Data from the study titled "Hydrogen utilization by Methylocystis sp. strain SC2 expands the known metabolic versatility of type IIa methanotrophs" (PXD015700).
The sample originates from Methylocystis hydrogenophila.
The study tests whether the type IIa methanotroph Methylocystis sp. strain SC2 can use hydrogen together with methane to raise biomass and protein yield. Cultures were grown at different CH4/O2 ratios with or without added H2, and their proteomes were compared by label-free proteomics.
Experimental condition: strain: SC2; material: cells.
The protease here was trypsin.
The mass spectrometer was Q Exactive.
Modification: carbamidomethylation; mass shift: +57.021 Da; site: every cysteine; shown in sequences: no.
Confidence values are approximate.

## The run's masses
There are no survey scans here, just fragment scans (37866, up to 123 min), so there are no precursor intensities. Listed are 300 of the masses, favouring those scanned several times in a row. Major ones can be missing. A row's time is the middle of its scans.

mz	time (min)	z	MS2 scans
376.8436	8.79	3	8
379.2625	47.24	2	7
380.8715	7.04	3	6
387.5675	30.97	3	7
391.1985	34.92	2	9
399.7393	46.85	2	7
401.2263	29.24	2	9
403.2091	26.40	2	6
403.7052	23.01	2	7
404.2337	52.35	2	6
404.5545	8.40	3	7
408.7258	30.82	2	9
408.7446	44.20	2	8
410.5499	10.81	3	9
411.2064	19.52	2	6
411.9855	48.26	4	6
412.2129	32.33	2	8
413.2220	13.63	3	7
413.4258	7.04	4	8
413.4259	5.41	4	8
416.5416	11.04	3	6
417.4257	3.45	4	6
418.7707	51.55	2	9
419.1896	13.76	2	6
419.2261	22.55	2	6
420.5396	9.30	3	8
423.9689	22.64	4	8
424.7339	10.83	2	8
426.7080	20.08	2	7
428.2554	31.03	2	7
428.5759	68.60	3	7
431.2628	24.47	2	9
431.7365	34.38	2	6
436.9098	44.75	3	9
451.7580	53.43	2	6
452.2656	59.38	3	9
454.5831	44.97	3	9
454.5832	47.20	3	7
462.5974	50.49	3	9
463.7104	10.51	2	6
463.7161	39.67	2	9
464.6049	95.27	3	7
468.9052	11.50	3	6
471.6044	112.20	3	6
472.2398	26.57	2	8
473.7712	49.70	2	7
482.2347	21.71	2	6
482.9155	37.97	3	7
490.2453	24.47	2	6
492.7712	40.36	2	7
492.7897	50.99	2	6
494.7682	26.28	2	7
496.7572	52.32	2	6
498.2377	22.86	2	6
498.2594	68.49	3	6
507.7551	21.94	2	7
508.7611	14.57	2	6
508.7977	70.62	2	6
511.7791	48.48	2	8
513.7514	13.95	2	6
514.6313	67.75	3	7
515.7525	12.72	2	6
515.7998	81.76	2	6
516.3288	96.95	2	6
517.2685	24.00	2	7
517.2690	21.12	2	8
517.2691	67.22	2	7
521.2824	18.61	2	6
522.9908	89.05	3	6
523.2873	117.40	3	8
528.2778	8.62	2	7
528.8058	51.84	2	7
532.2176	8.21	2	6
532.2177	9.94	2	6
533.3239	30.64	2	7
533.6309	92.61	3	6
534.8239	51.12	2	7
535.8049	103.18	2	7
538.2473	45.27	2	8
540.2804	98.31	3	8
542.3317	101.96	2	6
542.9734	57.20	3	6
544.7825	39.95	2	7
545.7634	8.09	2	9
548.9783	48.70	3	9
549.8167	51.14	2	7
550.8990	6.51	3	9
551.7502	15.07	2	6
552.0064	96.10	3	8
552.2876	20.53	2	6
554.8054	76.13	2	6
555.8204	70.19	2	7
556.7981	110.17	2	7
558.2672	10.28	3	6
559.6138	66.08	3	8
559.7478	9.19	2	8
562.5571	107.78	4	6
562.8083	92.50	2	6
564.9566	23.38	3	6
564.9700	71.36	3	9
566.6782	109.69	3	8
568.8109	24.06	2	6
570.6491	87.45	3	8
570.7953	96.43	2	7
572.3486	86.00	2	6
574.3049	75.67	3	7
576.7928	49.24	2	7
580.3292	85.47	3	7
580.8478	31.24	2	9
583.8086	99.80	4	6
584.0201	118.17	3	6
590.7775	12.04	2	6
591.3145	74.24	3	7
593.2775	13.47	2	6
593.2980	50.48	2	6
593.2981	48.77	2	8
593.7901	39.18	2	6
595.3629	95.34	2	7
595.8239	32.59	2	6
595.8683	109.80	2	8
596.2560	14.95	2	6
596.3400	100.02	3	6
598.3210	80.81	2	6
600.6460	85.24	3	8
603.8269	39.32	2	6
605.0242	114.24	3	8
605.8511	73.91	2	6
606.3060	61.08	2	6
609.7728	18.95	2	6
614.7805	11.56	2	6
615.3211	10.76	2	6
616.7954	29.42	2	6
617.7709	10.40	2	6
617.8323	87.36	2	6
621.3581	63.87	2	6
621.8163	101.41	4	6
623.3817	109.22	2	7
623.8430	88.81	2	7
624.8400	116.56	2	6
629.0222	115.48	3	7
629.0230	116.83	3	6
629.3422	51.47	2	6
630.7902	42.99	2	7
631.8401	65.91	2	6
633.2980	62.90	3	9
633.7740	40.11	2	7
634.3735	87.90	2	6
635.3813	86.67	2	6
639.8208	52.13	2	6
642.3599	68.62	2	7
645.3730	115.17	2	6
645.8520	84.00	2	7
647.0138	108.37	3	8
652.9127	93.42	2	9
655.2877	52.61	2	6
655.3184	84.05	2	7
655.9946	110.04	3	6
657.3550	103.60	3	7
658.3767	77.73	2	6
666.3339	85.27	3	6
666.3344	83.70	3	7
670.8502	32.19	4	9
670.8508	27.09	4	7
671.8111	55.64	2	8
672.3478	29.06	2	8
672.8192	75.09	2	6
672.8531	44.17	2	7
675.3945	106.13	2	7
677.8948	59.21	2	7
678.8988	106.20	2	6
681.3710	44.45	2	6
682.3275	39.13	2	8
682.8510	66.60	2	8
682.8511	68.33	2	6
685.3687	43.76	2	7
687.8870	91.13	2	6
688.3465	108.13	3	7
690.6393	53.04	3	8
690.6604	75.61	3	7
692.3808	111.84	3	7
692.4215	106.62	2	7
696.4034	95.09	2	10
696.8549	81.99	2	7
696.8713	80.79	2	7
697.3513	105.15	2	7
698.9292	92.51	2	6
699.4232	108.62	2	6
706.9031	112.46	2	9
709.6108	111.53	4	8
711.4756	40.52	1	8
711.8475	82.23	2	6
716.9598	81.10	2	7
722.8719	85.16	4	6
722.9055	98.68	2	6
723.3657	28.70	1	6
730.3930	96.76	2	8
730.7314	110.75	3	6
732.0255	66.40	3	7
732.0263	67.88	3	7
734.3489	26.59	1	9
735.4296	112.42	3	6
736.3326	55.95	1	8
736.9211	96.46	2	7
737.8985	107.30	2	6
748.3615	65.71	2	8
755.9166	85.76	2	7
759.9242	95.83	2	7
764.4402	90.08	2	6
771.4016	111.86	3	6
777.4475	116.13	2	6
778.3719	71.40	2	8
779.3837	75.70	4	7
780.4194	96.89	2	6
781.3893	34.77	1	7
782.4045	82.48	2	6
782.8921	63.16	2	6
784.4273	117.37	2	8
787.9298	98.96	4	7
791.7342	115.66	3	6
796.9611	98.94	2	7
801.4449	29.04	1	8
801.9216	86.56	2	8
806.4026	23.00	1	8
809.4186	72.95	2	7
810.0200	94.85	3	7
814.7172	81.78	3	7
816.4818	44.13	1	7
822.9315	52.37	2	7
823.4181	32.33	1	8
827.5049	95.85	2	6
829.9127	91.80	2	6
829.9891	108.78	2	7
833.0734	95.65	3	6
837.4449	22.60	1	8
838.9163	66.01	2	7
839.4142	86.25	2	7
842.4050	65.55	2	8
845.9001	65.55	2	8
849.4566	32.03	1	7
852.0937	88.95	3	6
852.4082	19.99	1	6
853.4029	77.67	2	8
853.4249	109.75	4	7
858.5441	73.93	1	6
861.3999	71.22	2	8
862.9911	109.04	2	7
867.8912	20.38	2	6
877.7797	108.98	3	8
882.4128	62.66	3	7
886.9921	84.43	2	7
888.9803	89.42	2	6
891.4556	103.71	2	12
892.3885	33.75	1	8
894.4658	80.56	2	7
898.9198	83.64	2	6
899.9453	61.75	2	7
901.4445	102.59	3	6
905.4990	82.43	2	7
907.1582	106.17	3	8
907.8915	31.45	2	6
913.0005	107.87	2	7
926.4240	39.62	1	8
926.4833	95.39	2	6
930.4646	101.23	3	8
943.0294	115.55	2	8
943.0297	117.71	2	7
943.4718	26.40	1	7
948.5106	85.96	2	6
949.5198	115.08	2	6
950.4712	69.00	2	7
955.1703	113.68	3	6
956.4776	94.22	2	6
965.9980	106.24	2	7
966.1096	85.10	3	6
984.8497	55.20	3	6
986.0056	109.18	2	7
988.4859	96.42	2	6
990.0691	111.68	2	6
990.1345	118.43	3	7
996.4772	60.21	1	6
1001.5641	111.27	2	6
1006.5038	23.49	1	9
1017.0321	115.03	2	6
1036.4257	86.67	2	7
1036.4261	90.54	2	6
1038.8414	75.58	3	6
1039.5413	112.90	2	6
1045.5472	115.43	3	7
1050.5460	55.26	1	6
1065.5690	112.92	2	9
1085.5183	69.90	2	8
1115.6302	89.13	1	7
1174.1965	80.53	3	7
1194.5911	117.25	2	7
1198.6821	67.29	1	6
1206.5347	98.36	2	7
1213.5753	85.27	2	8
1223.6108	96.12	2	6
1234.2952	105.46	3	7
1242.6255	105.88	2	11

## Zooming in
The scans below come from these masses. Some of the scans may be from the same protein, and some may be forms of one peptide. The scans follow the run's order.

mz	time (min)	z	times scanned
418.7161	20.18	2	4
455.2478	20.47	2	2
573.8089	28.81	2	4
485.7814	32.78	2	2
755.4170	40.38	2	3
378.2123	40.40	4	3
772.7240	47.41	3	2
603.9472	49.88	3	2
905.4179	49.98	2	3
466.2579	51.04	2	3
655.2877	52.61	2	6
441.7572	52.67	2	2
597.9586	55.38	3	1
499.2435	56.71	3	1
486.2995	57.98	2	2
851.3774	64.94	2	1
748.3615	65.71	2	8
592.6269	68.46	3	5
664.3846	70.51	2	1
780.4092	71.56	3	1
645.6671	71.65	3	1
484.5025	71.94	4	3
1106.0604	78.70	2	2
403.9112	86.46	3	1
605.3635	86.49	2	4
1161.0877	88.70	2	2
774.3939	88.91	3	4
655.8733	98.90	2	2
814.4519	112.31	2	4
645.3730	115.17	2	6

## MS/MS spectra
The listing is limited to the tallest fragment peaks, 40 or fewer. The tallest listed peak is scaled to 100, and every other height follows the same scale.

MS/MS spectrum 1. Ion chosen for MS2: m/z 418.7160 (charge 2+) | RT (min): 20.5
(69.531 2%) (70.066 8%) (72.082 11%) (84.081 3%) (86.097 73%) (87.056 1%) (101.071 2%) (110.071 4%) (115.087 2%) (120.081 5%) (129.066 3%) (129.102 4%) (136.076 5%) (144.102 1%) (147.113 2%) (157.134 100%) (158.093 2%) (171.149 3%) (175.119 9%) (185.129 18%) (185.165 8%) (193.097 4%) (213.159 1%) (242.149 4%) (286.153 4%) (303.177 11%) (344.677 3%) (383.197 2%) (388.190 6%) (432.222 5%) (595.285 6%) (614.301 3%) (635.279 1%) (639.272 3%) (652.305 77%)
Best match: AIGYEQR
P(correct): 99%
From: Methionine adenosyltransferase (EHO51_04660, A0A3G8M4X0, Methylocystis rosea)
What each peak is:
86.10 → imm. L/I
101.07 → imm. Q
136.08 → imm. Y
157.13 → a2
158.09 → y1-17
175.12 → y1
185.13 → b2
242.15 → b3
286.15 → y2-17
303.18 → y2
383.20 → y6^2+
432.22 → y3
595.29 → y4
635.28 → y5-17
652.31 → y5

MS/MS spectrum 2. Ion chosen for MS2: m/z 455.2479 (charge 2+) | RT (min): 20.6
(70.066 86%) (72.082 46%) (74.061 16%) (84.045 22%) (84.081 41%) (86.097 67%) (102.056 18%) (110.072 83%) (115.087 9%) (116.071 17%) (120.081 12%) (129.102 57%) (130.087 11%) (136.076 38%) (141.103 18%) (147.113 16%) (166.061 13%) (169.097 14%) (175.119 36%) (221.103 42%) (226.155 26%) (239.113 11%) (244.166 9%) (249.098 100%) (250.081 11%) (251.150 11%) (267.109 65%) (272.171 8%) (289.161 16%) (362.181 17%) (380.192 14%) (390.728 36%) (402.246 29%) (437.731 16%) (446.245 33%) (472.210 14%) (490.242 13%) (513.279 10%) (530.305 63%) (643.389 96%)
Best match: EHLQLNR
P(correct): 99%
From: Methionine adenosyltransferase (EHO51_04660, A0A3G8M4X0, Methylocystis rosea)
What each peak is:
84.05 → imm. E-18
86.10 → imm. L/I
102.06 → a1
110.07 → imm. H
175.12 → y1
239.11 → a2
249.10 → b2-18
251.15 → int(HL)
267.11 → b2
289.16 → y2
362.18 → b3-18
380.19 → b3
390.73 → y6^2+
402.25 → y3
446.25 → parent-18^2+
490.24 → b4-18
513.28 → y4-17
530.31 → y4
643.39 → y5

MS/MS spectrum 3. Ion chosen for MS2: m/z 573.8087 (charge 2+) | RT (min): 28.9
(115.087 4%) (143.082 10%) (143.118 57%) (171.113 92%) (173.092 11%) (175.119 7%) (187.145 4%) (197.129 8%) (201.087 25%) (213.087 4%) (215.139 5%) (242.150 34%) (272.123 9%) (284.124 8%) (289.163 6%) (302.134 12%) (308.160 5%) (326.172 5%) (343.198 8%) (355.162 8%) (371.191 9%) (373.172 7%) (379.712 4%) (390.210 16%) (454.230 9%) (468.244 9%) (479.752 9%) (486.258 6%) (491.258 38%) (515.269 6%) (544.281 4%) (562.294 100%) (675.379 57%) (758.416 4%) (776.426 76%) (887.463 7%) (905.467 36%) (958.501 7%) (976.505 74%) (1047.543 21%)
Best match: VAAETLATTNR
P(correct): 99%
From: Methionine adenosyltransferase (EHO51_04660, A0A3G8M4X0, Methylocystis rosea)
What each peak is:
115.09 → int(AA-28)
143.08 → int(AA)
143.12 → a2
171.11 → b2
173.09 → int(AT)
175.12 → y1
187.15 → int(TL-28)
197.13 → int(TL-18)
201.09 → int(AE)
215.14 → int(TL)
242.15 → b3
272.12 → int(AAE)
284.12 → int(AET-18)
289.16 → y2
302.13 → int(AET)
343.20 → a4
371.19 → b4
373.17 → int(AAET)
379.71 → y7-18^2+
390.21 → y3
454.23 → b5-18
479.75 → y9-18^2+
491.26 → y4
515.27 → y10-18^2+
544.28 → y5-18
562.29 → y5
675.38 → y6
758.42 → y7-18
776.43 → y7
887.46 → y8-18
905.47 → y8
958.50 → y9-18
976.51 → y9
1047.54 → y10

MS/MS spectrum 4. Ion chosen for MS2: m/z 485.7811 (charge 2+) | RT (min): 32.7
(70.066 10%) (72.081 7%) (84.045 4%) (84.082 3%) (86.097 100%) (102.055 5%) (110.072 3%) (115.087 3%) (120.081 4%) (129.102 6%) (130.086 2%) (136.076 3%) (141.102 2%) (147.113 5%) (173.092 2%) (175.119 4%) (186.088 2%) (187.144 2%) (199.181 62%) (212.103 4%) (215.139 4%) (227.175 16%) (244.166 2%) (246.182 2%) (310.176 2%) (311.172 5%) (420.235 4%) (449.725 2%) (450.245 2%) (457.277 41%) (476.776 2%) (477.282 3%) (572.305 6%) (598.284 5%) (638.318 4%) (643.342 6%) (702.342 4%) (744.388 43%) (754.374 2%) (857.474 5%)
Best match: IITADPNVK
P(correct): 99%
From: Succinate--CoA ligase [ADP-forming] subunit beta (sucC, A0A3G8M0X0, Methylocystis rosea)
What each peak is:
70.07 → imm. P
72.08 → imm. V
84.08 → imm. K-17
86.10 → imm. L/I
129.10 → y1-18
130.09 → y1-17
147.11 → y1
173.09 → int(TA)
187.14 → int(IT-28)
199.18 → a2
212.10 → int(PN)
215.14 → int(IT)
227.18 → b2
246.18 → y2
311.17 → int(PNV)
420.24 → y8-18^2+
457.28 → y4
476.78 → parent-18^2+
572.31 → y5
643.34 → y6
744.39 → y7
857.47 → y8

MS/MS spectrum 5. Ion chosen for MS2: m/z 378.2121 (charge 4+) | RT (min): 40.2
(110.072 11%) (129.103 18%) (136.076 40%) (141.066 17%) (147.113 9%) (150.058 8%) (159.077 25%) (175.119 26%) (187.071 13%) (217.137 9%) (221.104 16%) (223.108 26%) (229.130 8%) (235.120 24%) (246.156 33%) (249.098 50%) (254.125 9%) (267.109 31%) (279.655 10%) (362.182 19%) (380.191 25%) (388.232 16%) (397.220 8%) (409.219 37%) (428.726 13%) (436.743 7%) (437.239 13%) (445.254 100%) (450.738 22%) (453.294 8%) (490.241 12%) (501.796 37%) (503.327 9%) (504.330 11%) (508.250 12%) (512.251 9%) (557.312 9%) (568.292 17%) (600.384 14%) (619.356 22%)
Relative to scan 2, the neutral mass is about 600.34 Da heavier. The peaks in common include scan 2's b2, b3 and y1.
Best match: EHLQLNRPIYAR
P(correct): 99%
From: Methionine adenosyltransferase (EHO51_04660, A0A3G8M4X0, Methylocystis rosea)
What each peak is:
110.07 → imm. H
136.08 → imm. Y
175.12 → y1
229.13 → y2-17
246.16 → y2
249.10 → b2-18
267.11 → b2
362.18 → b3-18
380.19 → b3
388.23 → y6^2+
409.22 → y3
436.74 → y7-17^2+
437.24 → b7-18^2+
445.25 → y7^2+
490.24 → b4-18
501.80 → y8^2+
508.25 → b4
557.31 → y9-17^2+
619.36 → y5

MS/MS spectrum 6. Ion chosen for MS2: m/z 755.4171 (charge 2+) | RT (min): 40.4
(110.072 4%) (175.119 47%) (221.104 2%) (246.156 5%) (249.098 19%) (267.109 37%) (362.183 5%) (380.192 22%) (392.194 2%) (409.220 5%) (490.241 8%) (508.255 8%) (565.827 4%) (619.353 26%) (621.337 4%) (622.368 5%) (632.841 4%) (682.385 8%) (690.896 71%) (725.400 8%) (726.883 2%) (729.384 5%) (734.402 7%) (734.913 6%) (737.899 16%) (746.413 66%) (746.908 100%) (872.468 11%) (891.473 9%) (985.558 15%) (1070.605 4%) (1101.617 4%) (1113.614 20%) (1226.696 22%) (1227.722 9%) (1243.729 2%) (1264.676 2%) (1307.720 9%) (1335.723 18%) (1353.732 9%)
Same neutral mass as scan 5, in a different charge state and at about the same time. Recurring here: scan 5's b2, b3, b4, y1, y2, y3 and y5.
Best match: EHLQLNRPIYAR
P(correct): 99%
From: Methionine adenosyltransferase (EHO51_04660, A0A3G8M4X0, Methylocystis rosea)
What each peak is:
110.07 → imm. H
175.12 → y1
246.16 → y2
249.10 → b2-18
267.11 → b2
362.18 → b3-18
380.19 → b3
392.19 → y3-17
409.22 → y3
490.24 → b4-18
508.26 → b4
565.83 → y9^2+
619.35 → y5
621.34 → b5
622.37 → y10^2+
632.84 → b10^2+
682.39 → y11-17^2+
690.90 → y11^2+
746.41 → parent-18^2+
746.91 → parent-17^2+
872.47 → y7-17
891.47 → b7
985.56 → y8-17
1101.62 → b9
1113.61 → y9-17
1226.70 → y10-17
1243.73 → y10
1264.68 → b10
1307.72 → a11
1335.72 → b11

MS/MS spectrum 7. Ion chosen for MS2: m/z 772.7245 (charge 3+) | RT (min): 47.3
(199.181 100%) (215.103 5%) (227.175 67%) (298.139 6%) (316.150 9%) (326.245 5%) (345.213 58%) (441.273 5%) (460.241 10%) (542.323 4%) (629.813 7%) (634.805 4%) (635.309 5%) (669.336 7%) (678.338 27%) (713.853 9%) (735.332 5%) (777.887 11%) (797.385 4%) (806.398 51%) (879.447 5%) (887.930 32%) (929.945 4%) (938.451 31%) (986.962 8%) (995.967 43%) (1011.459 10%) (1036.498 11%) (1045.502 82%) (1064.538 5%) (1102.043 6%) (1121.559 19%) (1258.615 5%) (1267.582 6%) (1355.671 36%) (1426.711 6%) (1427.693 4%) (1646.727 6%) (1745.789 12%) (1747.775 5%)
Best match: IIVDTYGGAAPHGGGAFSGKDPTK
P(correct): 99%
From: Methionine adenosyltransferase (EHO51_04660, A0A3G8M4X0, Methylocystis rosea)
What each peak is:
199.18 → a2
215.10 → int(VD)
227.18 → b2
298.14 → int(VDT-18)
316.15 → int(VDT)
326.25 → b3
345.21 → y3
441.27 → b4
460.24 → y4
542.32 → b5
629.81 → y13^2+
669.34 → y14-18^2+
678.34 → y14^2+
713.85 → y15^2+
777.89 → y17^2+
797.39 → y18-18^2+
806.40 → y18^2+
887.93 → y19^2+
929.95 → y20-17^2+
938.45 → y20^2+
986.96 → y21-18^2+
995.97 → y21^2+
1036.50 → y22-18^2+
1045.50 → y22^2+
1064.54 → y11
1102.04 → y23^2+
1121.56 → y12
1258.62 → y13
1355.67 → y14
1426.71 → y15

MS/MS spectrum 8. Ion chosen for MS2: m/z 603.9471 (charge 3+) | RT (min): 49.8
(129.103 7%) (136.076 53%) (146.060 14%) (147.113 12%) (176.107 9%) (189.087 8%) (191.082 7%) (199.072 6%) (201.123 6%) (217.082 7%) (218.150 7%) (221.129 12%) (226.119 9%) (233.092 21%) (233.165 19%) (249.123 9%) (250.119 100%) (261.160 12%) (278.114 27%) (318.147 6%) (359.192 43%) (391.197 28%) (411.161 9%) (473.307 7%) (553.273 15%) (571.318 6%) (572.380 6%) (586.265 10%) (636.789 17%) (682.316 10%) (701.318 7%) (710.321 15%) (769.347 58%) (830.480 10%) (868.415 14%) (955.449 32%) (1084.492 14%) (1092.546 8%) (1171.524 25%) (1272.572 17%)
Best match: NYLFTSESVSEGHPDK
P(correct): 99%
From: Methionine adenosyltransferase (EHO51_04660, A0A3G8M4X0, Methylocystis rosea)
What each peak is:
129.10 → y1-18
136.08 → imm. Y
147.11 → y1
189.09 → int(TS)
199.07 → int(SE-18)
217.08 → int(SE)
221.13 → int(FT-28)
233.17 → int(LF-28)
249.12 → int(FT)
250.12 → a2
261.16 → int(LF)
278.11 → b2
359.19 → y3
391.20 → b3
411.16 → int(SEGH)
553.27 → y5
586.27 → y11^2+
636.79 → y12^2+
682.32 → y6
701.32 → y13-18^2+
710.32 → y13^2+
769.35 → y7
868.42 → y8
955.45 → y9
1084.49 → y10
1171.52 → y11
1272.57 → y12

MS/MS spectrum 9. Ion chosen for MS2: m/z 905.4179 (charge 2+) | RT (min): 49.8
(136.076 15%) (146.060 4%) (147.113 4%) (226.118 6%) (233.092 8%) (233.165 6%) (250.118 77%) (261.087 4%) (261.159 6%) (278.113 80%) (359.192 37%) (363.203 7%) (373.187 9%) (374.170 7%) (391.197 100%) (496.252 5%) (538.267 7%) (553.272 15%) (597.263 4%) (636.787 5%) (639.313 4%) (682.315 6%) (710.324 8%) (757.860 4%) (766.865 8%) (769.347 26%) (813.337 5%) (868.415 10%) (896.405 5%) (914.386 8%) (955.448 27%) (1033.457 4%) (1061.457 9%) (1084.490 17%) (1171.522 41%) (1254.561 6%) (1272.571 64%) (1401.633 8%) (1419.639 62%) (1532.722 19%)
The same neutral mass as scan 8, in a different charge state and at about the same time. Recurring here: scan 8's y7, y8, y9, y10, y11, y12, y12^2+ and y13^2+.
Best match: NYLFTSESVSEGHPDK
P(correct): 99%
From: Methionine adenosyltransferase (EHO51_04660, A0A3G8M4X0, Methylocystis rosea)
What each peak is:
136.08 → imm. Y
147.11 → y1
233.17 → int(LF-28)
250.12 → a2
261.09 → b2-17
261.16 → int(LF)
278.11 → b2
359.19 → y3
363.20 → a3
373.19 → b3-18
374.17 → b3-17
391.20 → b3
496.25 → y4
538.27 → b4
553.27 → y5
636.79 → y12^2+
639.31 → b5
682.32 → y6
710.32 → y13^2+
757.86 → y14-18^2+
766.87 → y14^2+
769.35 → y7
868.42 → y8
896.41 → parent-18^2+
955.45 → y9
1084.49 → y10
1171.52 → y11
1254.56 → y12-18
1272.57 → y12
1401.63 → y13-18
1419.64 → y13
1532.72 → y14

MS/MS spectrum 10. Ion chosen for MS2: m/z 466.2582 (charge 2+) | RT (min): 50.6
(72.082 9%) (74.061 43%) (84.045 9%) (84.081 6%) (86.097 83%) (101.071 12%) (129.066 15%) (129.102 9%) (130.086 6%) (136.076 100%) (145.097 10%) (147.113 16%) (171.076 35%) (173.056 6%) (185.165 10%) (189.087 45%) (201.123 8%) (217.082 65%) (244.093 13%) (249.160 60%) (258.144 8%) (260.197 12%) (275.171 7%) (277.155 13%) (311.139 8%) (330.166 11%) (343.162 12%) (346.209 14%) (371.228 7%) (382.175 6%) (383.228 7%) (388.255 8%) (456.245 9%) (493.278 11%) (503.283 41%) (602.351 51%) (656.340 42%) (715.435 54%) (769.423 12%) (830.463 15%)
Best match: TDLVDQLK
P(correct): 99%
From: Methionine adenosyltransferase (EHO51_04660, A0A3G8M4X0, Methylocystis rosea)
What each peak is:
72.08 → imm. V
74.06 → a1
84.05 → imm. Q-17
84.08 → imm. K-17
86.10 → imm. L/I
101.07 → imm. Q
129.10 → y1-18
130.09 → y1-17
147.11 → y1
189.09 → a2
217.08 → b2
244.09 → int(DQ)
260.20 → y2
330.17 → b3
343.16 → int(VDQ)
371.23 → y3-17
388.26 → y3
456.25 → int(LVDQ)
503.28 → y4
602.35 → y5
715.44 → y6
830.46 → y7
Probably co-isolated: YLYFAQK, 2+, precursor 466.75. Ions: y2 275.17, b2 277.16, y3 346.21, y4 493.28, y5 656.34, y6 769.42

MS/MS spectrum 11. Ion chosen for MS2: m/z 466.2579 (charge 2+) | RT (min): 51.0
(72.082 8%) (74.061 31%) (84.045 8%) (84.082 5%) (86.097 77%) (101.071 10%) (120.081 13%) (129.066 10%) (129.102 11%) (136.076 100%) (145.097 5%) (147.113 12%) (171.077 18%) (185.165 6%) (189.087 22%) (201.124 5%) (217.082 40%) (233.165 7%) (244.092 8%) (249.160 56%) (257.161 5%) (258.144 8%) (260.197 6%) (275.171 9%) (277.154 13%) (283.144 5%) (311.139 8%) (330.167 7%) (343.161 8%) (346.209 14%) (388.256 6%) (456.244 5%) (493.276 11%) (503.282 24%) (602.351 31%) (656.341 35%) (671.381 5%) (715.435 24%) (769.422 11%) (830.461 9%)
The same precursor as scan 10 and at about the same time. Recurring here: scan 10's b3, y1, y2, y3, y4, y5, y6 and y7.
Best match: TDLVDQLK
P(correct): 99%
From: Methionine adenosyltransferase (EHO51_04660, A0A3G8M4X0, Methylocystis rosea)
What each peak is:
72.08 → imm. V
74.06 → a1
84.05 → imm. Q-17
84.08 → imm. K-17
86.10 → imm. L/I
101.07 → imm. Q
129.10 → y1-18
147.11 → y1
189.09 → a2
217.08 → b2
244.09 → int(DQ)
260.20 → y2
330.17 → b3
343.16 → int(VDQ)
388.26 → y3
456.24 → int(LVDQ)
503.28 → y4
602.35 → y5
715.44 → y6
830.46 → y7
Probably co-isolated: YLYFAQK, 2+, precursor 466.75. Ions: y2 275.17, b2 277.15, y3 346.21, y4 493.28, y5 656.34, y6 769.42

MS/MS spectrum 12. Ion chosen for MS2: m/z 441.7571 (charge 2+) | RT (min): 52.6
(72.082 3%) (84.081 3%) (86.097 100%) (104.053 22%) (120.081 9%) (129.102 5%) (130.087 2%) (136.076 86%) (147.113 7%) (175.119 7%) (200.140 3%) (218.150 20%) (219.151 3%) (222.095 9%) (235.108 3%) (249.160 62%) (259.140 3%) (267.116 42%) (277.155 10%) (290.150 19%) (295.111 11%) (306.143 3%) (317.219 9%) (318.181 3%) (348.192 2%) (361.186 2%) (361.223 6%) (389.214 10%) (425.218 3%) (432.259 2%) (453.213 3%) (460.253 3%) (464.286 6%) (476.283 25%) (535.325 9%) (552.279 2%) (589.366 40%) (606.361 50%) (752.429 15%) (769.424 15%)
Best match: LYAAFVAK
P(correct): 99%
From: Succinate--CoA ligase [ADP-forming] subunit beta (sucC, A0A3G8M0X0, Methylocystis rosea)
What each peak is:
72.08 → imm. V
84.08 → imm. K-17
86.10 → imm. L/I
120.08 → imm. F
129.10 → y1-18
130.09 → y1-17
136.08 → imm. Y
147.11 → y1
200.14 → y2-18
218.15 → y2
235.11 → int(YA)
249.16 → a2
277.16 → b2
290.15 → int(AAF)
306.14 → int(YAA)
317.22 → y3
318.18 → int(AFV)
348.19 → b3
453.21 → int(YAAF)
464.29 → y4
535.33 → y5
606.36 → y6
769.42 → y7

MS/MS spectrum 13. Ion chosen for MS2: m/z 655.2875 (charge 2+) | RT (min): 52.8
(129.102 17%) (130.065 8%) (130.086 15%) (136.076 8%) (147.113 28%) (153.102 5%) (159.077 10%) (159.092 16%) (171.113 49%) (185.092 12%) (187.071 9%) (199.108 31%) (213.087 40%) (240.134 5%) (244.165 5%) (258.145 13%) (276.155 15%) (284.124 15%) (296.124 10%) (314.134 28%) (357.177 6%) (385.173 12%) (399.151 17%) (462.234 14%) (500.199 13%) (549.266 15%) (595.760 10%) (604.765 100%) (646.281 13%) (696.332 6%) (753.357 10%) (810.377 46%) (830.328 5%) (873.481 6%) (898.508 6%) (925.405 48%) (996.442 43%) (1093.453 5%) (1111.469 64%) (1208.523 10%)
Best match: TPDADGGFSWEK
P(correct): 99%
From: Methionine adenosyltransferase (EHO51_04660, A0A3G8M4X0, Methylocystis rosea)
What each peak is:
129.10 → y1-18
130.09 → y1-17
147.11 → y1
159.08 → int(DA-28)
159.09 → imm. W
171.11 → a2
185.09 → int(PD-28)
187.07 → int(DA)
199.11 → b2
213.09 → int(PD)
258.15 → y2-18
276.16 → y2
284.12 → int(PDA)
296.12 → b3-18
314.13 → b3
357.18 → a4
385.17 → b4
399.15 → int(PDAD)
462.23 → y3
500.20 → b5
549.27 → y4
595.76 → y11-18^2+
604.77 → y11^2+
646.28 → parent-18^2+
696.33 → y5
753.36 → y6
810.38 → y7
830.33 → b9-18
925.41 → y8
996.44 → y9
1093.45 → y10-18
1111.47 → y10
1208.52 → y11

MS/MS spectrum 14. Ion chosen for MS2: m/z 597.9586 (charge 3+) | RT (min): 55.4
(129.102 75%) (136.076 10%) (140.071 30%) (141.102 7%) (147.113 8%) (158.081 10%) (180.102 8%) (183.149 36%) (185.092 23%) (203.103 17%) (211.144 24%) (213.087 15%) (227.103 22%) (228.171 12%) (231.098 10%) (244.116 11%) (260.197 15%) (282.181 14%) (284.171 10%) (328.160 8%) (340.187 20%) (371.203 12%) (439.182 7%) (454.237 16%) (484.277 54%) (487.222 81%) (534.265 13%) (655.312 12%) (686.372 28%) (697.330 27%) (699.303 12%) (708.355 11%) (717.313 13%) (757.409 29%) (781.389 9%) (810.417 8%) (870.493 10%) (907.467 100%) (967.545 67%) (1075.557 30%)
Best match: ETPELM[Oxidation]PAPIYYSHK
P(correct): 99%
From: Methionine adenosyltransferase (EHO51_04660, A0A3G8M4X0, Methylocystis rosea)
What each peak is:
129.10 → y1-18
136.08 → imm. Y
147.11 → y1
203.10 → a2
213.09 → b2-18
231.10 → b2
282.18 → int(API)
284.17 → y2
340.19 → int(PEL)
371.20 → y3
439.18 → b4-18
454.24 → y7^2+
487.22 → int(PELM[Oxidation])
534.27 → y4
655.31 → int(PELM[Oxidation]PA)
697.33 → y5
699.30 → b6-18
717.31 → b6
781.39 → y13^2+
810.42 → y6
907.47 → y7
1075.56 → y9
Probably co-isolated: KVPLAPDVDLK, 2+, precursor 597.86. Ions: b2 228.17, y2 260.20, y6 686.37, y7 757.41, y8 870.49, y9 967.55

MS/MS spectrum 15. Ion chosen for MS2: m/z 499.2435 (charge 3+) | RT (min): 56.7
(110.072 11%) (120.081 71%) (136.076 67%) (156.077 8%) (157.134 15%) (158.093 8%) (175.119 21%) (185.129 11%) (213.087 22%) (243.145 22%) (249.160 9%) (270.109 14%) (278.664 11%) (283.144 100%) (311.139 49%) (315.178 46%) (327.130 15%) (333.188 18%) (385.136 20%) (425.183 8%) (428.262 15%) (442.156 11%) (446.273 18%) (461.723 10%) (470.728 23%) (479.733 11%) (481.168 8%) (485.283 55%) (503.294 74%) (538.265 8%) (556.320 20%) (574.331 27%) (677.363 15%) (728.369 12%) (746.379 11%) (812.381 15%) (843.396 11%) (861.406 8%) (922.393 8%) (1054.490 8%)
Best match: FYIGGPDGDAGLTGR
P(correct): 99%
From: Methionine adenosyltransferase (EHO51_04660, A0A3G8M4X0, Methylocystis rosea)
What each peak is:
120.08 → imm. F
136.08 → imm. Y
158.09 → y1-17
175.12 → y1
213.09 → int(PD)
243.15 → y5-18^2+
270.11 → int(GPD)
278.66 → y6-18^2+
283.14 → a2
311.14 → b2
315.18 → y3-18
327.13 → int(GGPD)
333.19 → y3
385.14 → int(PDGD)
428.26 → y4-18
446.27 → y4
470.73 → y10-18^2+
479.73 → y10^2+
485.28 → y5-18
503.29 → y5
538.27 → b5
556.32 → y6-18
574.33 → y6
728.37 → y8-18
746.38 → y8
843.40 → y9-18
861.41 → y9
922.39 → b9
1054.49 → y12-18

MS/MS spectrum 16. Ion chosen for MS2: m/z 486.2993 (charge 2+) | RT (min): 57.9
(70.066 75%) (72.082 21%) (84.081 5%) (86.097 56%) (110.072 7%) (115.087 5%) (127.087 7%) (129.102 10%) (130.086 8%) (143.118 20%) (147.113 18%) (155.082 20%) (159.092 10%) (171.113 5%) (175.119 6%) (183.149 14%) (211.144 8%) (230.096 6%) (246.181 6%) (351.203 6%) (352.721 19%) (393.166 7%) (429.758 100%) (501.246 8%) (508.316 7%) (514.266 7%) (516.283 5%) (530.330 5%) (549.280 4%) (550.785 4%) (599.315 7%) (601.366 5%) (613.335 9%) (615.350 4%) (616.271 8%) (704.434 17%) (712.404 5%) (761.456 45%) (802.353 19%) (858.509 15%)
Best match: LPGPVYVVK
P(correct): 99%
From: Succinate--CoA ligase [ADP-forming] subunit beta (sucC, A0A3G8M0X0, Methylocystis rosea)
What each peak is:
70.07 → imm. P
72.08 → imm. V
84.08 → imm. K-17
86.10 → imm. L/I
127.09 → int(PG-28)
129.10 → y1-18
130.09 → y1-17
147.11 → y1
155.08 → int(PG)
183.15 → a2
211.14 → b2
246.18 → y2
351.20 → int(PGPV)
352.72 → y6^2+
429.76 → y8^2+
508.32 → y4
514.27 → int(PGPVY)
613.34 → int(PGPVYV)
704.43 → y6
761.46 → y7
858.51 → y8

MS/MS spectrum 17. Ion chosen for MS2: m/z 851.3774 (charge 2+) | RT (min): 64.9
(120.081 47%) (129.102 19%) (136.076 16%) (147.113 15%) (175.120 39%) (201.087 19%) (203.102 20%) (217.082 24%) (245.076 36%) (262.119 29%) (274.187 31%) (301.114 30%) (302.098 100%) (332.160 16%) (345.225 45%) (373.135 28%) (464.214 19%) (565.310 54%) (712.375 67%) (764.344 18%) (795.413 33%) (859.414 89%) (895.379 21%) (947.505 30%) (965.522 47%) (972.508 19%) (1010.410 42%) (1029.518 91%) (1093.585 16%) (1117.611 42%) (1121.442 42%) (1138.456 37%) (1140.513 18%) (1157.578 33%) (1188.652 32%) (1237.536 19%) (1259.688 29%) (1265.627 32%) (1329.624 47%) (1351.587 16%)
Best match: DEGAGDQGIM[Oxidation]FGYAVR
P(correct): 99%
From: Methionine adenosyltransferase (EHO51_04660, A0A3G8M4X0, Methylocystis rosea)
What each peak is:
120.08 → imm. F
136.08 → imm. Y
175.12 → y1
217.08 → a2
245.08 → b2
274.19 → y2
301.11 → int(GDQ)
302.10 → b3
345.23 → y3
373.14 → b4
565.31 → y5
712.38 → y6
795.41 → y7-64
859.41 → y7
965.52 → y9-64
1029.52 → y9
1093.59 → y10-64
1157.58 → y10
1265.63 → y12-64
1329.62 → y12

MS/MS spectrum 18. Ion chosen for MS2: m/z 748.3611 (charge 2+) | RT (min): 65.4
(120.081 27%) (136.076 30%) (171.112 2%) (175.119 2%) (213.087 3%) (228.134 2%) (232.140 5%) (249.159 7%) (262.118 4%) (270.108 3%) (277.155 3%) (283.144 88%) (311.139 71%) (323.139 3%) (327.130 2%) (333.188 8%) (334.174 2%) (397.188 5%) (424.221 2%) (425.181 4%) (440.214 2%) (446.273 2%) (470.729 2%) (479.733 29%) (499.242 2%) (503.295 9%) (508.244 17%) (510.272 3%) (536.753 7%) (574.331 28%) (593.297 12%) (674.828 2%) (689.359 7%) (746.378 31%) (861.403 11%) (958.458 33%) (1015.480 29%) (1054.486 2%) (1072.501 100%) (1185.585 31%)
The same neutral mass as scan 15, at another charge, but 9 min later. Shared peaks include that scan's y1, y3, y4, y5, y6, y8, y9 and y10^2+.
Best match: FYIGGPDGDAGLTGR
P(correct): 99%
From: Methionine adenosyltransferase (EHO51_04660, A0A3G8M4X0, Methylocystis rosea)
What each peak is:
120.08 → imm. F
136.08 → imm. Y
171.11 → int(IG)
175.12 → y1
213.09 → int(PD)
228.13 → int(IGG)
232.14 → y2
249.16 → int(YI-28)
270.11 → int(GPD)
277.16 → int(YI)
283.14 → a2
311.14 → b2
327.13 → int(GGPD)
333.19 → y3
334.17 → int(YIG)
424.22 → b3
446.27 → y4
470.73 → y10-18^2+
479.73 → y10^2+
499.24 → y11-18^2+
503.30 → y5
508.24 → y11^2+
536.75 → y12^2+
574.33 → y6
593.30 → y13^2+
674.83 → y14^2+
689.36 → y7
746.38 → y8
861.40 → y9
958.46 → y10
1015.48 → y11
1054.49 → y12-18
1072.50 → y12
1185.59 → y13

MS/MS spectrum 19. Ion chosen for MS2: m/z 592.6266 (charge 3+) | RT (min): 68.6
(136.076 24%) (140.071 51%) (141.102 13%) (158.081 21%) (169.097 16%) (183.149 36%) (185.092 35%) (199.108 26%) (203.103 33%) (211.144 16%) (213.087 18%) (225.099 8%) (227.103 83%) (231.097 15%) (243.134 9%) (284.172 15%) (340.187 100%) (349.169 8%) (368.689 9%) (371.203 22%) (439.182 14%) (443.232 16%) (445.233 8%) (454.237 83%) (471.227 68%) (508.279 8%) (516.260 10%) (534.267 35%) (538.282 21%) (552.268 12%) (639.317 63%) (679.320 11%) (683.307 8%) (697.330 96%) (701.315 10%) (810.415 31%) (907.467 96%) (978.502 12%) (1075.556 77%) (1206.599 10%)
Relative to scan 14, this peptide measures about 16.00 Da lighter. Recurring here: scan 14's y2, y3, y4, y5, y6, y7, y7^2+ and y9. Moved by the same mass: that scan's b6 to 701.32.
Best match: ETPELMPAPIYYSHK
P(correct): 99%
From: Methionine adenosyltransferase (EHO51_04660, A0A3G8M4X0, Methylocystis rosea)
What each peak is:
136.08 → imm. Y
141.10 → int(PA-28)
169.10 → int(PA)
183.15 → int(PI-28)
199.11 → int(TP)
203.10 → a2
211.14 → int(PI)
213.09 → b2-18
225.10 → int(SH)
227.10 → int(PE)
231.10 → b2
243.13 → int(EL)
284.17 → y2
340.19 → int(PEL)
349.17 → y5^2+
371.20 → y3
439.18 → b4-18
445.23 → y7-18^2+
454.24 → y7^2+
471.23 → int(PELM)
516.26 → y4-18
534.27 → y4
538.28 → y9^2+
552.27 → b5-18
639.32 → int(PELMPA)
679.32 → y5-18
683.31 → b6-18
697.33 → y5
701.32 → b6
810.42 → y6
907.47 → y7
978.50 → y8
1075.56 → y9
1206.60 → y10

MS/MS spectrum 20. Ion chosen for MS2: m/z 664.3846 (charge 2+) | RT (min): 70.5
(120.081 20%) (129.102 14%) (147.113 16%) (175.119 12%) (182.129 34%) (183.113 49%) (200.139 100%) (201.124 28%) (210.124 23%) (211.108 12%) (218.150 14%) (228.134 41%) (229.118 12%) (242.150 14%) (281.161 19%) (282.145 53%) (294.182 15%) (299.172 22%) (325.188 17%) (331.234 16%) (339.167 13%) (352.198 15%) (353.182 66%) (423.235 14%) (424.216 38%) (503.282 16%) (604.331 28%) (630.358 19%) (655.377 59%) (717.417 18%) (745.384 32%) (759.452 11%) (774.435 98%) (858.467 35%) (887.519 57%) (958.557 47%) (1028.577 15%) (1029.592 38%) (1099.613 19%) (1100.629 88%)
Best match: QVAAALGLTGDLAK
P(correct): 99%
From: Succinate--CoA ligase [ADP-forming] subunit beta (sucC, A0A3G8M0X0, Methylocystis rosea)
What each peak is:
129.10 → y1-18
147.11 → y1
200.14 → a2
201.12 → y2-17
210.12 → b2-18
211.11 → b2-17
218.15 → y2
228.13 → b2
229.12 → int(DL)
242.15 → int(VAA)
281.16 → b3-18
282.15 → b3-17
299.17 → b3
331.23 → y3
352.20 → b4-18
353.18 → b4-17
423.24 → b5-18
424.22 → b5-17
503.28 → y5
604.33 → y6
655.38 → parent-18^2+
717.42 → y7
774.44 → y8
887.52 → y9
958.56 → y10
1029.59 → y11
1100.63 → y12

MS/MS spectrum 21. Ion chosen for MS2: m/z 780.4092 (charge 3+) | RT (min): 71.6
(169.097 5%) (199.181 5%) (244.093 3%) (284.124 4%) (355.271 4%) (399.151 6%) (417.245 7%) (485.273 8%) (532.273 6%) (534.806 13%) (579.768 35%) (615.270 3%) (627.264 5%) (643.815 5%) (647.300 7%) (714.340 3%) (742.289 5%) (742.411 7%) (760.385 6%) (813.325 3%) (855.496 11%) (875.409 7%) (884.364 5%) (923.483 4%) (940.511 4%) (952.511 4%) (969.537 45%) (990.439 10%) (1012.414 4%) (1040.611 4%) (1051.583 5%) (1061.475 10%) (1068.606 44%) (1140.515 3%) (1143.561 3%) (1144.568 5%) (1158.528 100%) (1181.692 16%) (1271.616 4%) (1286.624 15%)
Best match: KIINESGLNVIPADDLDDAAQK
P(correct): 99%
From: Succinate--CoA ligase [ADP-forming] subunit beta (sucC, A0A3G8M0X0, Methylocystis rosea)
What each peak is:
169.10 → int(PA)
244.09 → int(NE)
284.12 → int(PAD)
355.27 → b3
399.15 → int(PADD)
417.25 → y4
485.27 → b9^2+
532.27 → y5
534.81 → b10^2+
579.77 → y11^2+
627.26 → int(PADDLD)
647.30 → y6
742.41 → b7
760.39 → y7
855.50 → b8
875.41 → y8
952.51 → b9-17
969.54 → b9
990.44 → y9
1040.61 → a10
1051.58 → b10-17
1061.48 → y10
1068.61 → b10
1140.52 → y11-18
1158.53 → y11
1181.69 → b11
1271.62 → y12

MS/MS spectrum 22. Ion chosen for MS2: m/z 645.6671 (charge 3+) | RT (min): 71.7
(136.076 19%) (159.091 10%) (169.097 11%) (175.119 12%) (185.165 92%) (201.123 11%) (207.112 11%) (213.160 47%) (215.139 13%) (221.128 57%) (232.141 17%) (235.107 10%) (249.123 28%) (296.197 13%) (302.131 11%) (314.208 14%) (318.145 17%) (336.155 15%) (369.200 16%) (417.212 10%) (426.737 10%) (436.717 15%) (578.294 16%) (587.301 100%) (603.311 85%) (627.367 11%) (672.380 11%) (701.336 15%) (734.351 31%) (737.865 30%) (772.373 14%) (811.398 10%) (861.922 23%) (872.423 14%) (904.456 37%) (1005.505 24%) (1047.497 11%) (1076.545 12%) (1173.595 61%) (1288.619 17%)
Best match: IVTFSVDPATGLMPHHGR
P(correct): 99%
From: Succinate--CoA ligase [ADP-forming] subunit beta (sucC, A0A3G8M0X0, Methylocystis rosea)
What each peak is:
169.10 → int(PA)
175.12 → y1
185.17 → a2
201.12 → int(VT)
207.11 → int(FS-28)
213.16 → b2
221.13 → int(TF-28)
232.14 → y2
235.11 → int(FS)
249.12 → int(TF)
296.20 → b3-18
314.21 → b3
318.15 → int(TFS-18)
336.16 → int(TFS)
369.20 → y3
578.29 → y11-18^2+
587.30 → y11^2+
603.31 → y5
734.35 → y6
737.87 → y14^2+
811.40 → y15^2+
861.92 → y16^2+
904.46 → y8
1005.51 → y9
1076.55 → y10
1173.60 → y11
1288.62 → y12

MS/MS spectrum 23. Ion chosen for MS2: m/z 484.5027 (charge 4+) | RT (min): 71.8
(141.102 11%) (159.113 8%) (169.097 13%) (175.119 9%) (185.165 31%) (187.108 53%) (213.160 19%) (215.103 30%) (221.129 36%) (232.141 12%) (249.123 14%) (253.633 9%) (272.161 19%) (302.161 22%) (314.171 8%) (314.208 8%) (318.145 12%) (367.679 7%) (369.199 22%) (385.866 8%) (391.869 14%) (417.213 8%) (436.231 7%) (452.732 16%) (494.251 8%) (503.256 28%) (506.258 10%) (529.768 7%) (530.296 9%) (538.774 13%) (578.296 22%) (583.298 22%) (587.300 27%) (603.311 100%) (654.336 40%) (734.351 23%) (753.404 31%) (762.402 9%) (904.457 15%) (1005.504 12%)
The same neutral mass as scan 22, at another charge and at about the same time. Shared peaks include that scan's y1, y2, y3, y5, y6, y8, y9 and y11^2+.
Best match: IVTFSVDPATGLMPHHGR
P(correct): 99%
From: Succinate--CoA ligase [ADP-forming] subunit beta (sucC, A0A3G8M0X0, Methylocystis rosea)
What each peak is:
141.10 → int(PA-28)
159.11 → int(SV-28)
169.10 → int(PA)
175.12 → y1
185.17 → a2
187.11 → int(SV)
213.16 → b2
221.13 → int(TF-28)
232.14 → y2
249.12 → int(TF)
253.63 → y4^2+
272.16 → int(TGL)
302.16 → y5^2+
314.21 → b3
367.68 → y6^2+
369.20 → y3
391.87 → y11^3+
452.73 → y8^2+
494.25 → y9-18^2+
503.26 → y9^2+
506.26 → y4
529.77 → y10-18^2+
530.30 → b5-18
538.77 → y10^2+
578.30 → y11-18^2+
587.30 → y11^2+
603.31 → y5
734.35 → y6
762.40 → b7
904.46 → y8
1005.50 → y9
Probably co-isolated: DVVAFFNR, 2+, precursor 484.25. Ions: b2 215.10, b3 314.17, y3 436.23, y4 583.30, y5 654.34, y6 753.40

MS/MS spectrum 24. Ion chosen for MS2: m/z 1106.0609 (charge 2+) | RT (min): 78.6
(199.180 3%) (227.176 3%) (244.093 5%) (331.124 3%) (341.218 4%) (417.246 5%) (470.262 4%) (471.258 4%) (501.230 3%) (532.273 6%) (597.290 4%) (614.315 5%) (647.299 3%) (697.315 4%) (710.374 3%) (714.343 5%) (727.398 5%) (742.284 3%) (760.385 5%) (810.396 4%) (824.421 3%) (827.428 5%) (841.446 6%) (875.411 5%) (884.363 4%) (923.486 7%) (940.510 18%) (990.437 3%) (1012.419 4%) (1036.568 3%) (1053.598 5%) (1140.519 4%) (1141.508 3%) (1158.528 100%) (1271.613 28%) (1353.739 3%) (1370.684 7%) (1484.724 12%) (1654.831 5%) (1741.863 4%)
Relative to scan 21, the neutral mass is about 128.10 Da lighter. Recurring here: scan 21's y4, y5, y6, y7, y8, y9, y11 and y12. Shifted by that mass: scan 21's b3 to 227.18 (b2 here), b7 to 614.32 (b6 here), b8 to 727.40 (b7 here), b9 to 841.45 (b8 here), b10 to 940.51 (b9 here).
Best match: IINESGLNVIPADDLDDAAQK
P(correct): 99%
From: Succinate--CoA ligase [ADP-forming] subunit beta (sucC, A0A3G8M0X0, Methylocystis rosea)
What each peak is:
199.18 → a2
227.18 → b2
244.09 → int(NE)
331.12 → int(NES)
341.22 → b3
417.25 → y4
470.26 → b4
532.27 → y5
597.29 → b6-17
614.32 → b6
647.30 → y6
710.37 → b7-17
727.40 → b7
760.39 → y7
824.42 → b8-17
841.45 → b8
875.41 → y8
923.49 → b9-17
940.51 → b9
990.44 → y9
1036.57 → b10-17
1053.60 → b10
1140.52 → y11-18
1141.51 → y11-17
1158.53 → y11
1271.61 → y12
1370.68 → y13
1484.72 → y14
1654.83 → y16
1741.86 → y17

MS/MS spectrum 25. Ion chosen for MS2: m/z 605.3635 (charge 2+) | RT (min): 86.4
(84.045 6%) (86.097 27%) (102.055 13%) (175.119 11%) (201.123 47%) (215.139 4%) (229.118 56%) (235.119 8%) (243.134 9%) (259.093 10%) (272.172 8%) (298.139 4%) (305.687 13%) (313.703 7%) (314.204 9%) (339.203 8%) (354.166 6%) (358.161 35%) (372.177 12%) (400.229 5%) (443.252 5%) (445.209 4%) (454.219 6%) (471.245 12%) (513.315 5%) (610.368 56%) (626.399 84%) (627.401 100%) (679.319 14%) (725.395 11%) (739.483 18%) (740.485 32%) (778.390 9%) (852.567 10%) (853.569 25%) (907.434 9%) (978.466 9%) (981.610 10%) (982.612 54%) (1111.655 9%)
Best match: VEELLPQLIR
P(correct): 99%
From: Methionine adenosyltransferase (EHO51_04660, A0A3G8M4X0, Methylocystis rosea)
What each peak is:
84.05 → imm. E-18
86.10 → imm. L/I
102.06 → imm. E
175.12 → y1
201.12 → a2
215.14 → int(EL-28)
229.12 → b2
243.13 → int(EL)
259.09 → int(EE)
313.70 → y5^2+
339.20 → int(LPQ)
354.17 → int(EEL-18)
358.16 → b3
372.18 → int(EEL)
443.25 → a4
471.25 → b4
626.40 → y5
739.48 → y6
852.57 → y7
981.61 → y8

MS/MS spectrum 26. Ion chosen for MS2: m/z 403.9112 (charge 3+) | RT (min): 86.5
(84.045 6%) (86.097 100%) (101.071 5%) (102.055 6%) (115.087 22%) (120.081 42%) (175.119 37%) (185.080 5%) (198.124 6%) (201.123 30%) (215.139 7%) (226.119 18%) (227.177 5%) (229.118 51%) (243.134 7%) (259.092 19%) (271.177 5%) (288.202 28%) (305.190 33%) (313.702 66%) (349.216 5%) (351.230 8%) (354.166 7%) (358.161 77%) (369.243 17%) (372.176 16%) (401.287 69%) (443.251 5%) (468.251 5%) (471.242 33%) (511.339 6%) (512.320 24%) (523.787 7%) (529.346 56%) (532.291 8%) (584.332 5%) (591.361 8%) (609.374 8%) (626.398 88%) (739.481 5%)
The same neutral mass as scan 25, in a different charge state and at about the same time. Recurring here: that scan's b2, b3, b4, y1, y5, y5^2+ and y6.
Best match: VEELLPQLIR
P(correct): 99%
From: Methionine adenosyltransferase (EHO51_04660, A0A3G8M4X0, Methylocystis rosea)
What each peak is:
84.05 → imm. E-18
86.10 → imm. L/I
101.07 → imm. Q
102.06 → imm. E
175.12 → y1
198.12 → int(PQ-28)
201.12 → a2
215.14 → int(EL-28)
226.12 → int(PQ)
227.18 → int(LL)
229.12 → b2
243.13 → int(EL)
259.09 → int(EE)
271.18 → y2-17
288.20 → y2
305.19 → y5-17^2+
313.70 → y5^2+
354.17 → int(EEL-18)
358.16 → b3
372.18 → int(EEL)
401.29 → y3
443.25 → a4
471.24 → b4
512.32 → y4-17
529.35 → y4
584.33 → b5
609.37 → y5-17
626.40 → y5
739.48 → y6

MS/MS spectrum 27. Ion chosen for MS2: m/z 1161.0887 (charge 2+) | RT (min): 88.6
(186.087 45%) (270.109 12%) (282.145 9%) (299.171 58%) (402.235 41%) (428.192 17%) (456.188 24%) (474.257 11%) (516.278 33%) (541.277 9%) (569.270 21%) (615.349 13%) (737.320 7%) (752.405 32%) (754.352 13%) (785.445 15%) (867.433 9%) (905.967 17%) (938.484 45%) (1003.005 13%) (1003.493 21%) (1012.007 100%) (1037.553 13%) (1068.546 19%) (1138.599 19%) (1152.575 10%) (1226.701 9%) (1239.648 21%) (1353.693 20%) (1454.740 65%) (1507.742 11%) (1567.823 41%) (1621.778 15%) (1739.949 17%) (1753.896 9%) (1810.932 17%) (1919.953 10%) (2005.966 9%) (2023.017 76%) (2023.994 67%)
Best match: NALPDGWITNTTVWHVNPTGK
P(correct): 99%
From: a variant or close relative of Methionine adenosyltransferase (EHO51_04660, A0A3G8M4X0, Methylocystis rosea)
What each peak is:
186.09 → b2
270.11 → int(PDG)
282.15 → b3-17
299.17 → b3
402.24 → y4
456.19 → int(PDGW)
516.28 → y5
569.27 → int(PDGWI)
615.35 → y6
737.32 → b7-17
752.41 → y7
754.35 → b7
867.43 → b8
905.97 → y16^2+
938.48 → y8
1003.01 → y18-18^2+
1003.49 → y18-17^2+
1012.01 → y18^2+
1037.55 → y9
1068.55 → y19^2+
1138.60 → y10
1152.58 → parent-17^2+
1239.65 → y11
1353.69 → y12
1454.74 → y13
1567.82 → y14
1753.90 → y15
1810.93 → y16
1919.95 → b17
2005.97 → y18-17
2023.02 → y18

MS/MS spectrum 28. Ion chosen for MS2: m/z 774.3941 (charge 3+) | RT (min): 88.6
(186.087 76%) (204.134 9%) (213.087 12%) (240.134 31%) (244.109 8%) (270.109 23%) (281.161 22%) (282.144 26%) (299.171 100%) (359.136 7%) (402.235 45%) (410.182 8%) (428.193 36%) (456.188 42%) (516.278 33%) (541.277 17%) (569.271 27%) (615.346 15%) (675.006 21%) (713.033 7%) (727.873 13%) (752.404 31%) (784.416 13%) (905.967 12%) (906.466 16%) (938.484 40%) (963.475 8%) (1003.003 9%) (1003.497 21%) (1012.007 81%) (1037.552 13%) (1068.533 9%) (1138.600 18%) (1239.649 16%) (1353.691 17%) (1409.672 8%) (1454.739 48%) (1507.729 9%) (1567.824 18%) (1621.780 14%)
The same neutral mass as scan 27, at another charge and at about the same time. The peaks in common include scan 27's y9, y10, y11, y12, y13, y14, y16^2+ and y18^2+.
Best match: NALPDGWITNTTVWHVNPTGK
P(correct): 99%
From: a variant or close relative of Methionine adenosyltransferase (EHO51_04660, A0A3G8M4X0, Methylocystis rosea)
What each peak is:
186.09 → b2
204.13 → y2
213.09 → int(PD)
244.11 → int(GW)
270.11 → int(PDG)
281.16 → b3-18
282.14 → b3-17
299.17 → b3
359.14 → int(DGW)
402.24 → y4
456.19 → int(PDGW)
516.28 → y5
569.27 → int(PDGWI)
615.35 → y6
675.01 → y18^3+
727.87 → y13^2+
752.40 → y7
784.42 → y14^2+
905.97 → y16^2+
906.47 → y16^2+ isotope
938.48 → y8
963.48 → y17^2+
1003.00 → y18-18^2+
1003.50 → y18-17^2+
1012.01 → y18^2+
1037.55 → y9
1138.60 → y10
1239.65 → y11
1353.69 → y12
1454.74 → y13
1567.82 → y14

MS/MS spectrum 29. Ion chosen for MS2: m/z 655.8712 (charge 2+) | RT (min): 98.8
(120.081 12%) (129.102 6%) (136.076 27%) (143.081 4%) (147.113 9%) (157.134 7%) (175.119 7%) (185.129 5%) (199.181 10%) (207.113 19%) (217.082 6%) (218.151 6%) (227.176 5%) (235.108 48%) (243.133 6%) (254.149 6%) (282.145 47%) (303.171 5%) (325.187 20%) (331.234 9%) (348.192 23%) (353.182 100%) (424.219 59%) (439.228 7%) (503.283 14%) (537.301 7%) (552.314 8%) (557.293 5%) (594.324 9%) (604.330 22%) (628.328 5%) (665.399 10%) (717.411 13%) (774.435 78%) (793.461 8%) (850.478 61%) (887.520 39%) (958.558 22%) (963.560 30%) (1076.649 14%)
Against scan 20, this peptide measures about 17.03 Da lighter. Shared peaks include scan 20's y2, y3, y5, y6, y7, y8, y9 and y10. Shifted by that mass: scan 20's b3 to 282.15.
Best match: [Gln->pyro-Glu]-QVAAALGLTGDLAK
P(correct): 99%
From: Succinate--CoA ligase [ADP-forming] subunit beta (sucC, A0A3G8M0X0, Methylocystis rosea)
What each peak is:
129.10 → y1-18
143.08 → int(AA)
147.11 → y1
157.13 → int(AL-28)
185.13 → int(AL)
218.15 → y2
254.15 → a3
282.15 → b3
325.19 → a4
331.23 → y3
353.18 → b4
424.22 → b5
503.28 → y5
537.30 → b6
594.32 → b7
604.33 → y6
717.41 → y7
774.44 → y8
887.52 → y9
958.56 → y10

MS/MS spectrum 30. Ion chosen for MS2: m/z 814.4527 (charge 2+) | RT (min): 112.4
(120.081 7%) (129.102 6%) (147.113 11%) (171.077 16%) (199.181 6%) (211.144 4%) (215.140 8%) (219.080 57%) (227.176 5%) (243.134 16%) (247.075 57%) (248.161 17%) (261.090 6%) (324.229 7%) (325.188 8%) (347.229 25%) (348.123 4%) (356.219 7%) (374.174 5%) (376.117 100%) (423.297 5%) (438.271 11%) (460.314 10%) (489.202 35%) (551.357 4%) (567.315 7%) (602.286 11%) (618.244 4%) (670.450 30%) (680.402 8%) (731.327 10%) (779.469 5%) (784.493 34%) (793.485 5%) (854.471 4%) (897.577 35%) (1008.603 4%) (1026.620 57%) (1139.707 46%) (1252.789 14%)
Best match: DMELLEINPLIVTK
P(correct): 99%
From: Succinate--CoA ligase [ADP-forming] subunit beta (sucC, A0A3G8M0X0, Methylocystis rosea)
What each peak is:
129.10 → y1-18
147.11 → y1
199.18 → int(LL-28)
211.14 → int(PL)
215.14 → int(EL-28)
219.08 → a2
227.18 → int(LL)
243.13 → int(EL)
247.08 → b2
248.16 → y2
261.09 → int(ME)
324.23 → int(PLI)
325.19 → int(INP)
347.23 → y3
348.12 → a3
356.22 → int(ELL)
374.17 → int(MEL)
376.12 → b3
423.30 → int(PLIV)
438.27 → int(INPL)
460.31 → y4
489.20 → b4
602.29 → b5
670.45 → y6
731.33 → b6
784.49 → y7
897.58 → y8
1008.60 → y9-18
1026.62 → y9
1139.71 → y10
1252.79 → y11

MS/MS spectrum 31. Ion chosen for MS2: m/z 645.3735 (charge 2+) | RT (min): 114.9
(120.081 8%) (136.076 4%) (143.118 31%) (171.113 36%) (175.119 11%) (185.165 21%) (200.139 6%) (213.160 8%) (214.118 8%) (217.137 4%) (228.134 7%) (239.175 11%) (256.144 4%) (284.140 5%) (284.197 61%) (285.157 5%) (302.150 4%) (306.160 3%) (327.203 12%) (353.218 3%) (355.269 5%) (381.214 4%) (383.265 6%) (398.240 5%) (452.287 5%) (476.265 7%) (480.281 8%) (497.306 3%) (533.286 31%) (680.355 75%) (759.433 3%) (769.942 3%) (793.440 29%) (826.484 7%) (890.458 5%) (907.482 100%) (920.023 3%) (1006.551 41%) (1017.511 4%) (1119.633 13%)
Best match: GILVNIFGGIMR
P(correct): 99%
From: Succinate--CoA ligase [ADP-forming] subunit beta (sucC, A0A3G8M0X0, Methylocystis rosea)
What each peak is:
120.08 → imm. F
143.12 → a2
171.11 → b2
175.12 → y1
185.17 → int(LV-28)
200.14 → int(NI-28)
213.16 → int(LV)
214.12 → int(VN)
228.13 → int(NI)
284.20 → b3
306.16 → y2
327.20 → int(LVN)
355.27 → a4
383.27 → b4
476.27 → y4
480.28 → b5-17
497.31 → b5
533.29 → y5
680.36 → y6
793.44 → y7
890.46 → y8-17
907.48 → y8
1006.55 → y9
1119.63 → y10

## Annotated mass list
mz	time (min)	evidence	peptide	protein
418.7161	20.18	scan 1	AIGYEQR	Methionine adenosyltransferase (A0A3G8M4X0)
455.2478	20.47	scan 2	EHLQLNR	Methionine adenosyltransferase (A0A3G8M4X0)
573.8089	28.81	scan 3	VAAETLATTNR	Methionine adenosyltransferase (A0A3G8M4X0)
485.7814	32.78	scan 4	IITADPNVK	sucC
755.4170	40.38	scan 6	EHLQLNRPIYAR	Methionine adenosyltransferase (A0A3G8M4X0)
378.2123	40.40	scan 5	EHLQLNRPIYAR	Methionine adenosyltransferase (A0A3G8M4X0)
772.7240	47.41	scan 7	IIVDTYGGAAPHGGGAFSGKDPTK	Methionine adenosyltransferase (A0A3G8M4X0)
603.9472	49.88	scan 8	NYLFTSESVSEGHPDK	Methionine adenosyltransferase (A0A3G8M4X0)
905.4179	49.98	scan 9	NYLFTSESVSEGHPDK	Methionine adenosyltransferase (A0A3G8M4X0)
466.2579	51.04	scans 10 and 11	TDLVDQLK	Methionine adenosyltransferase (A0A3G8M4X0)
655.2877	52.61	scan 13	TPDADGGFSWEK	Methionine adenosyltransferase (A0A3G8M4X0)
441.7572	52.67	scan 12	LYAAFVAK	sucC
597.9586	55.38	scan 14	ETPELM[Oxidation]PAPIYYSHK	Methionine adenosyltransferase (A0A3G8M4X0)
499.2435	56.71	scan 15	FYIGGPDGDAGLTGR	Methionine adenosyltransferase (A0A3G8M4X0)
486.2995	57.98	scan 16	LPGPVYVVK	sucC
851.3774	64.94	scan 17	DEGAGDQGIM[Oxidation]FGYAVR	Methionine adenosyltransferase (A0A3G8M4X0)
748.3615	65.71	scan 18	FYIGGPDGDAGLTGR	Methionine adenosyltransferase (A0A3G8M4X0)
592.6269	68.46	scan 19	ETPELMPAPIYYSHK	Methionine adenosyltransferase (A0A3G8M4X0)
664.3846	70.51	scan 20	QVAAALGLTGDLAK	sucC
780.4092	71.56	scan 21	KIINESGLNVIPADDLDDAAQK	sucC
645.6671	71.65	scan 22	IVTFSVDPATGLMPHHGR	sucC
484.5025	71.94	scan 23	IVTFSVDPATGLMPHHGR	sucC
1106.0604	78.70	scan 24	IINESGLNVIPADDLDDAAQK	sucC
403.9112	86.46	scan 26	VEELLPQLIR	Methionine adenosyltransferase (A0A3G8M4X0)
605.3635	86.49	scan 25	VEELLPQLIR	Methionine adenosyltransferase (A0A3G8M4X0)
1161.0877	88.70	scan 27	NALPDGWITNTTVWHVNPTGK	a variant or close relative of Methionine adenosyltransferase (A0A3G8M4X0)
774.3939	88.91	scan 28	NALPDGWITNTTVWHVNPTGK	a variant or close relative of Methionine adenosyltransferase (A0A3G8M4X0)
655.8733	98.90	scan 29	[Gln->pyro-Glu]-QVAAALGLTGDLAK	sucC
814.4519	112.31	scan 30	DMELLEINPLIVTK	sucC
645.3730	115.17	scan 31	GILVNIFGGIMR	sucC

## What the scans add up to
- Scans 1, 2, 3, 5, 6, 7, 8, 9, 10, 11, 13, 14, 15, 17, 18, 19, 25, 26, 27 and 28: 13 peptides of Methionine adenosyltransferase (EHO51_04660, A0A3G8M4X0, Methylocystis rosea) or of its close relatives.
- Scans 4, 12, 16, 20, 21, 22, 23, 24, 29, 30 and 31: 9 peptides of Succinate--CoA ligase [ADP-forming] subunit beta (sucC, A0A3G8M0X0, Methylocystis rosea). These scans cover residues 38-46, 154-185, 194-215, 314-334 and 369-390 of its 398 residues.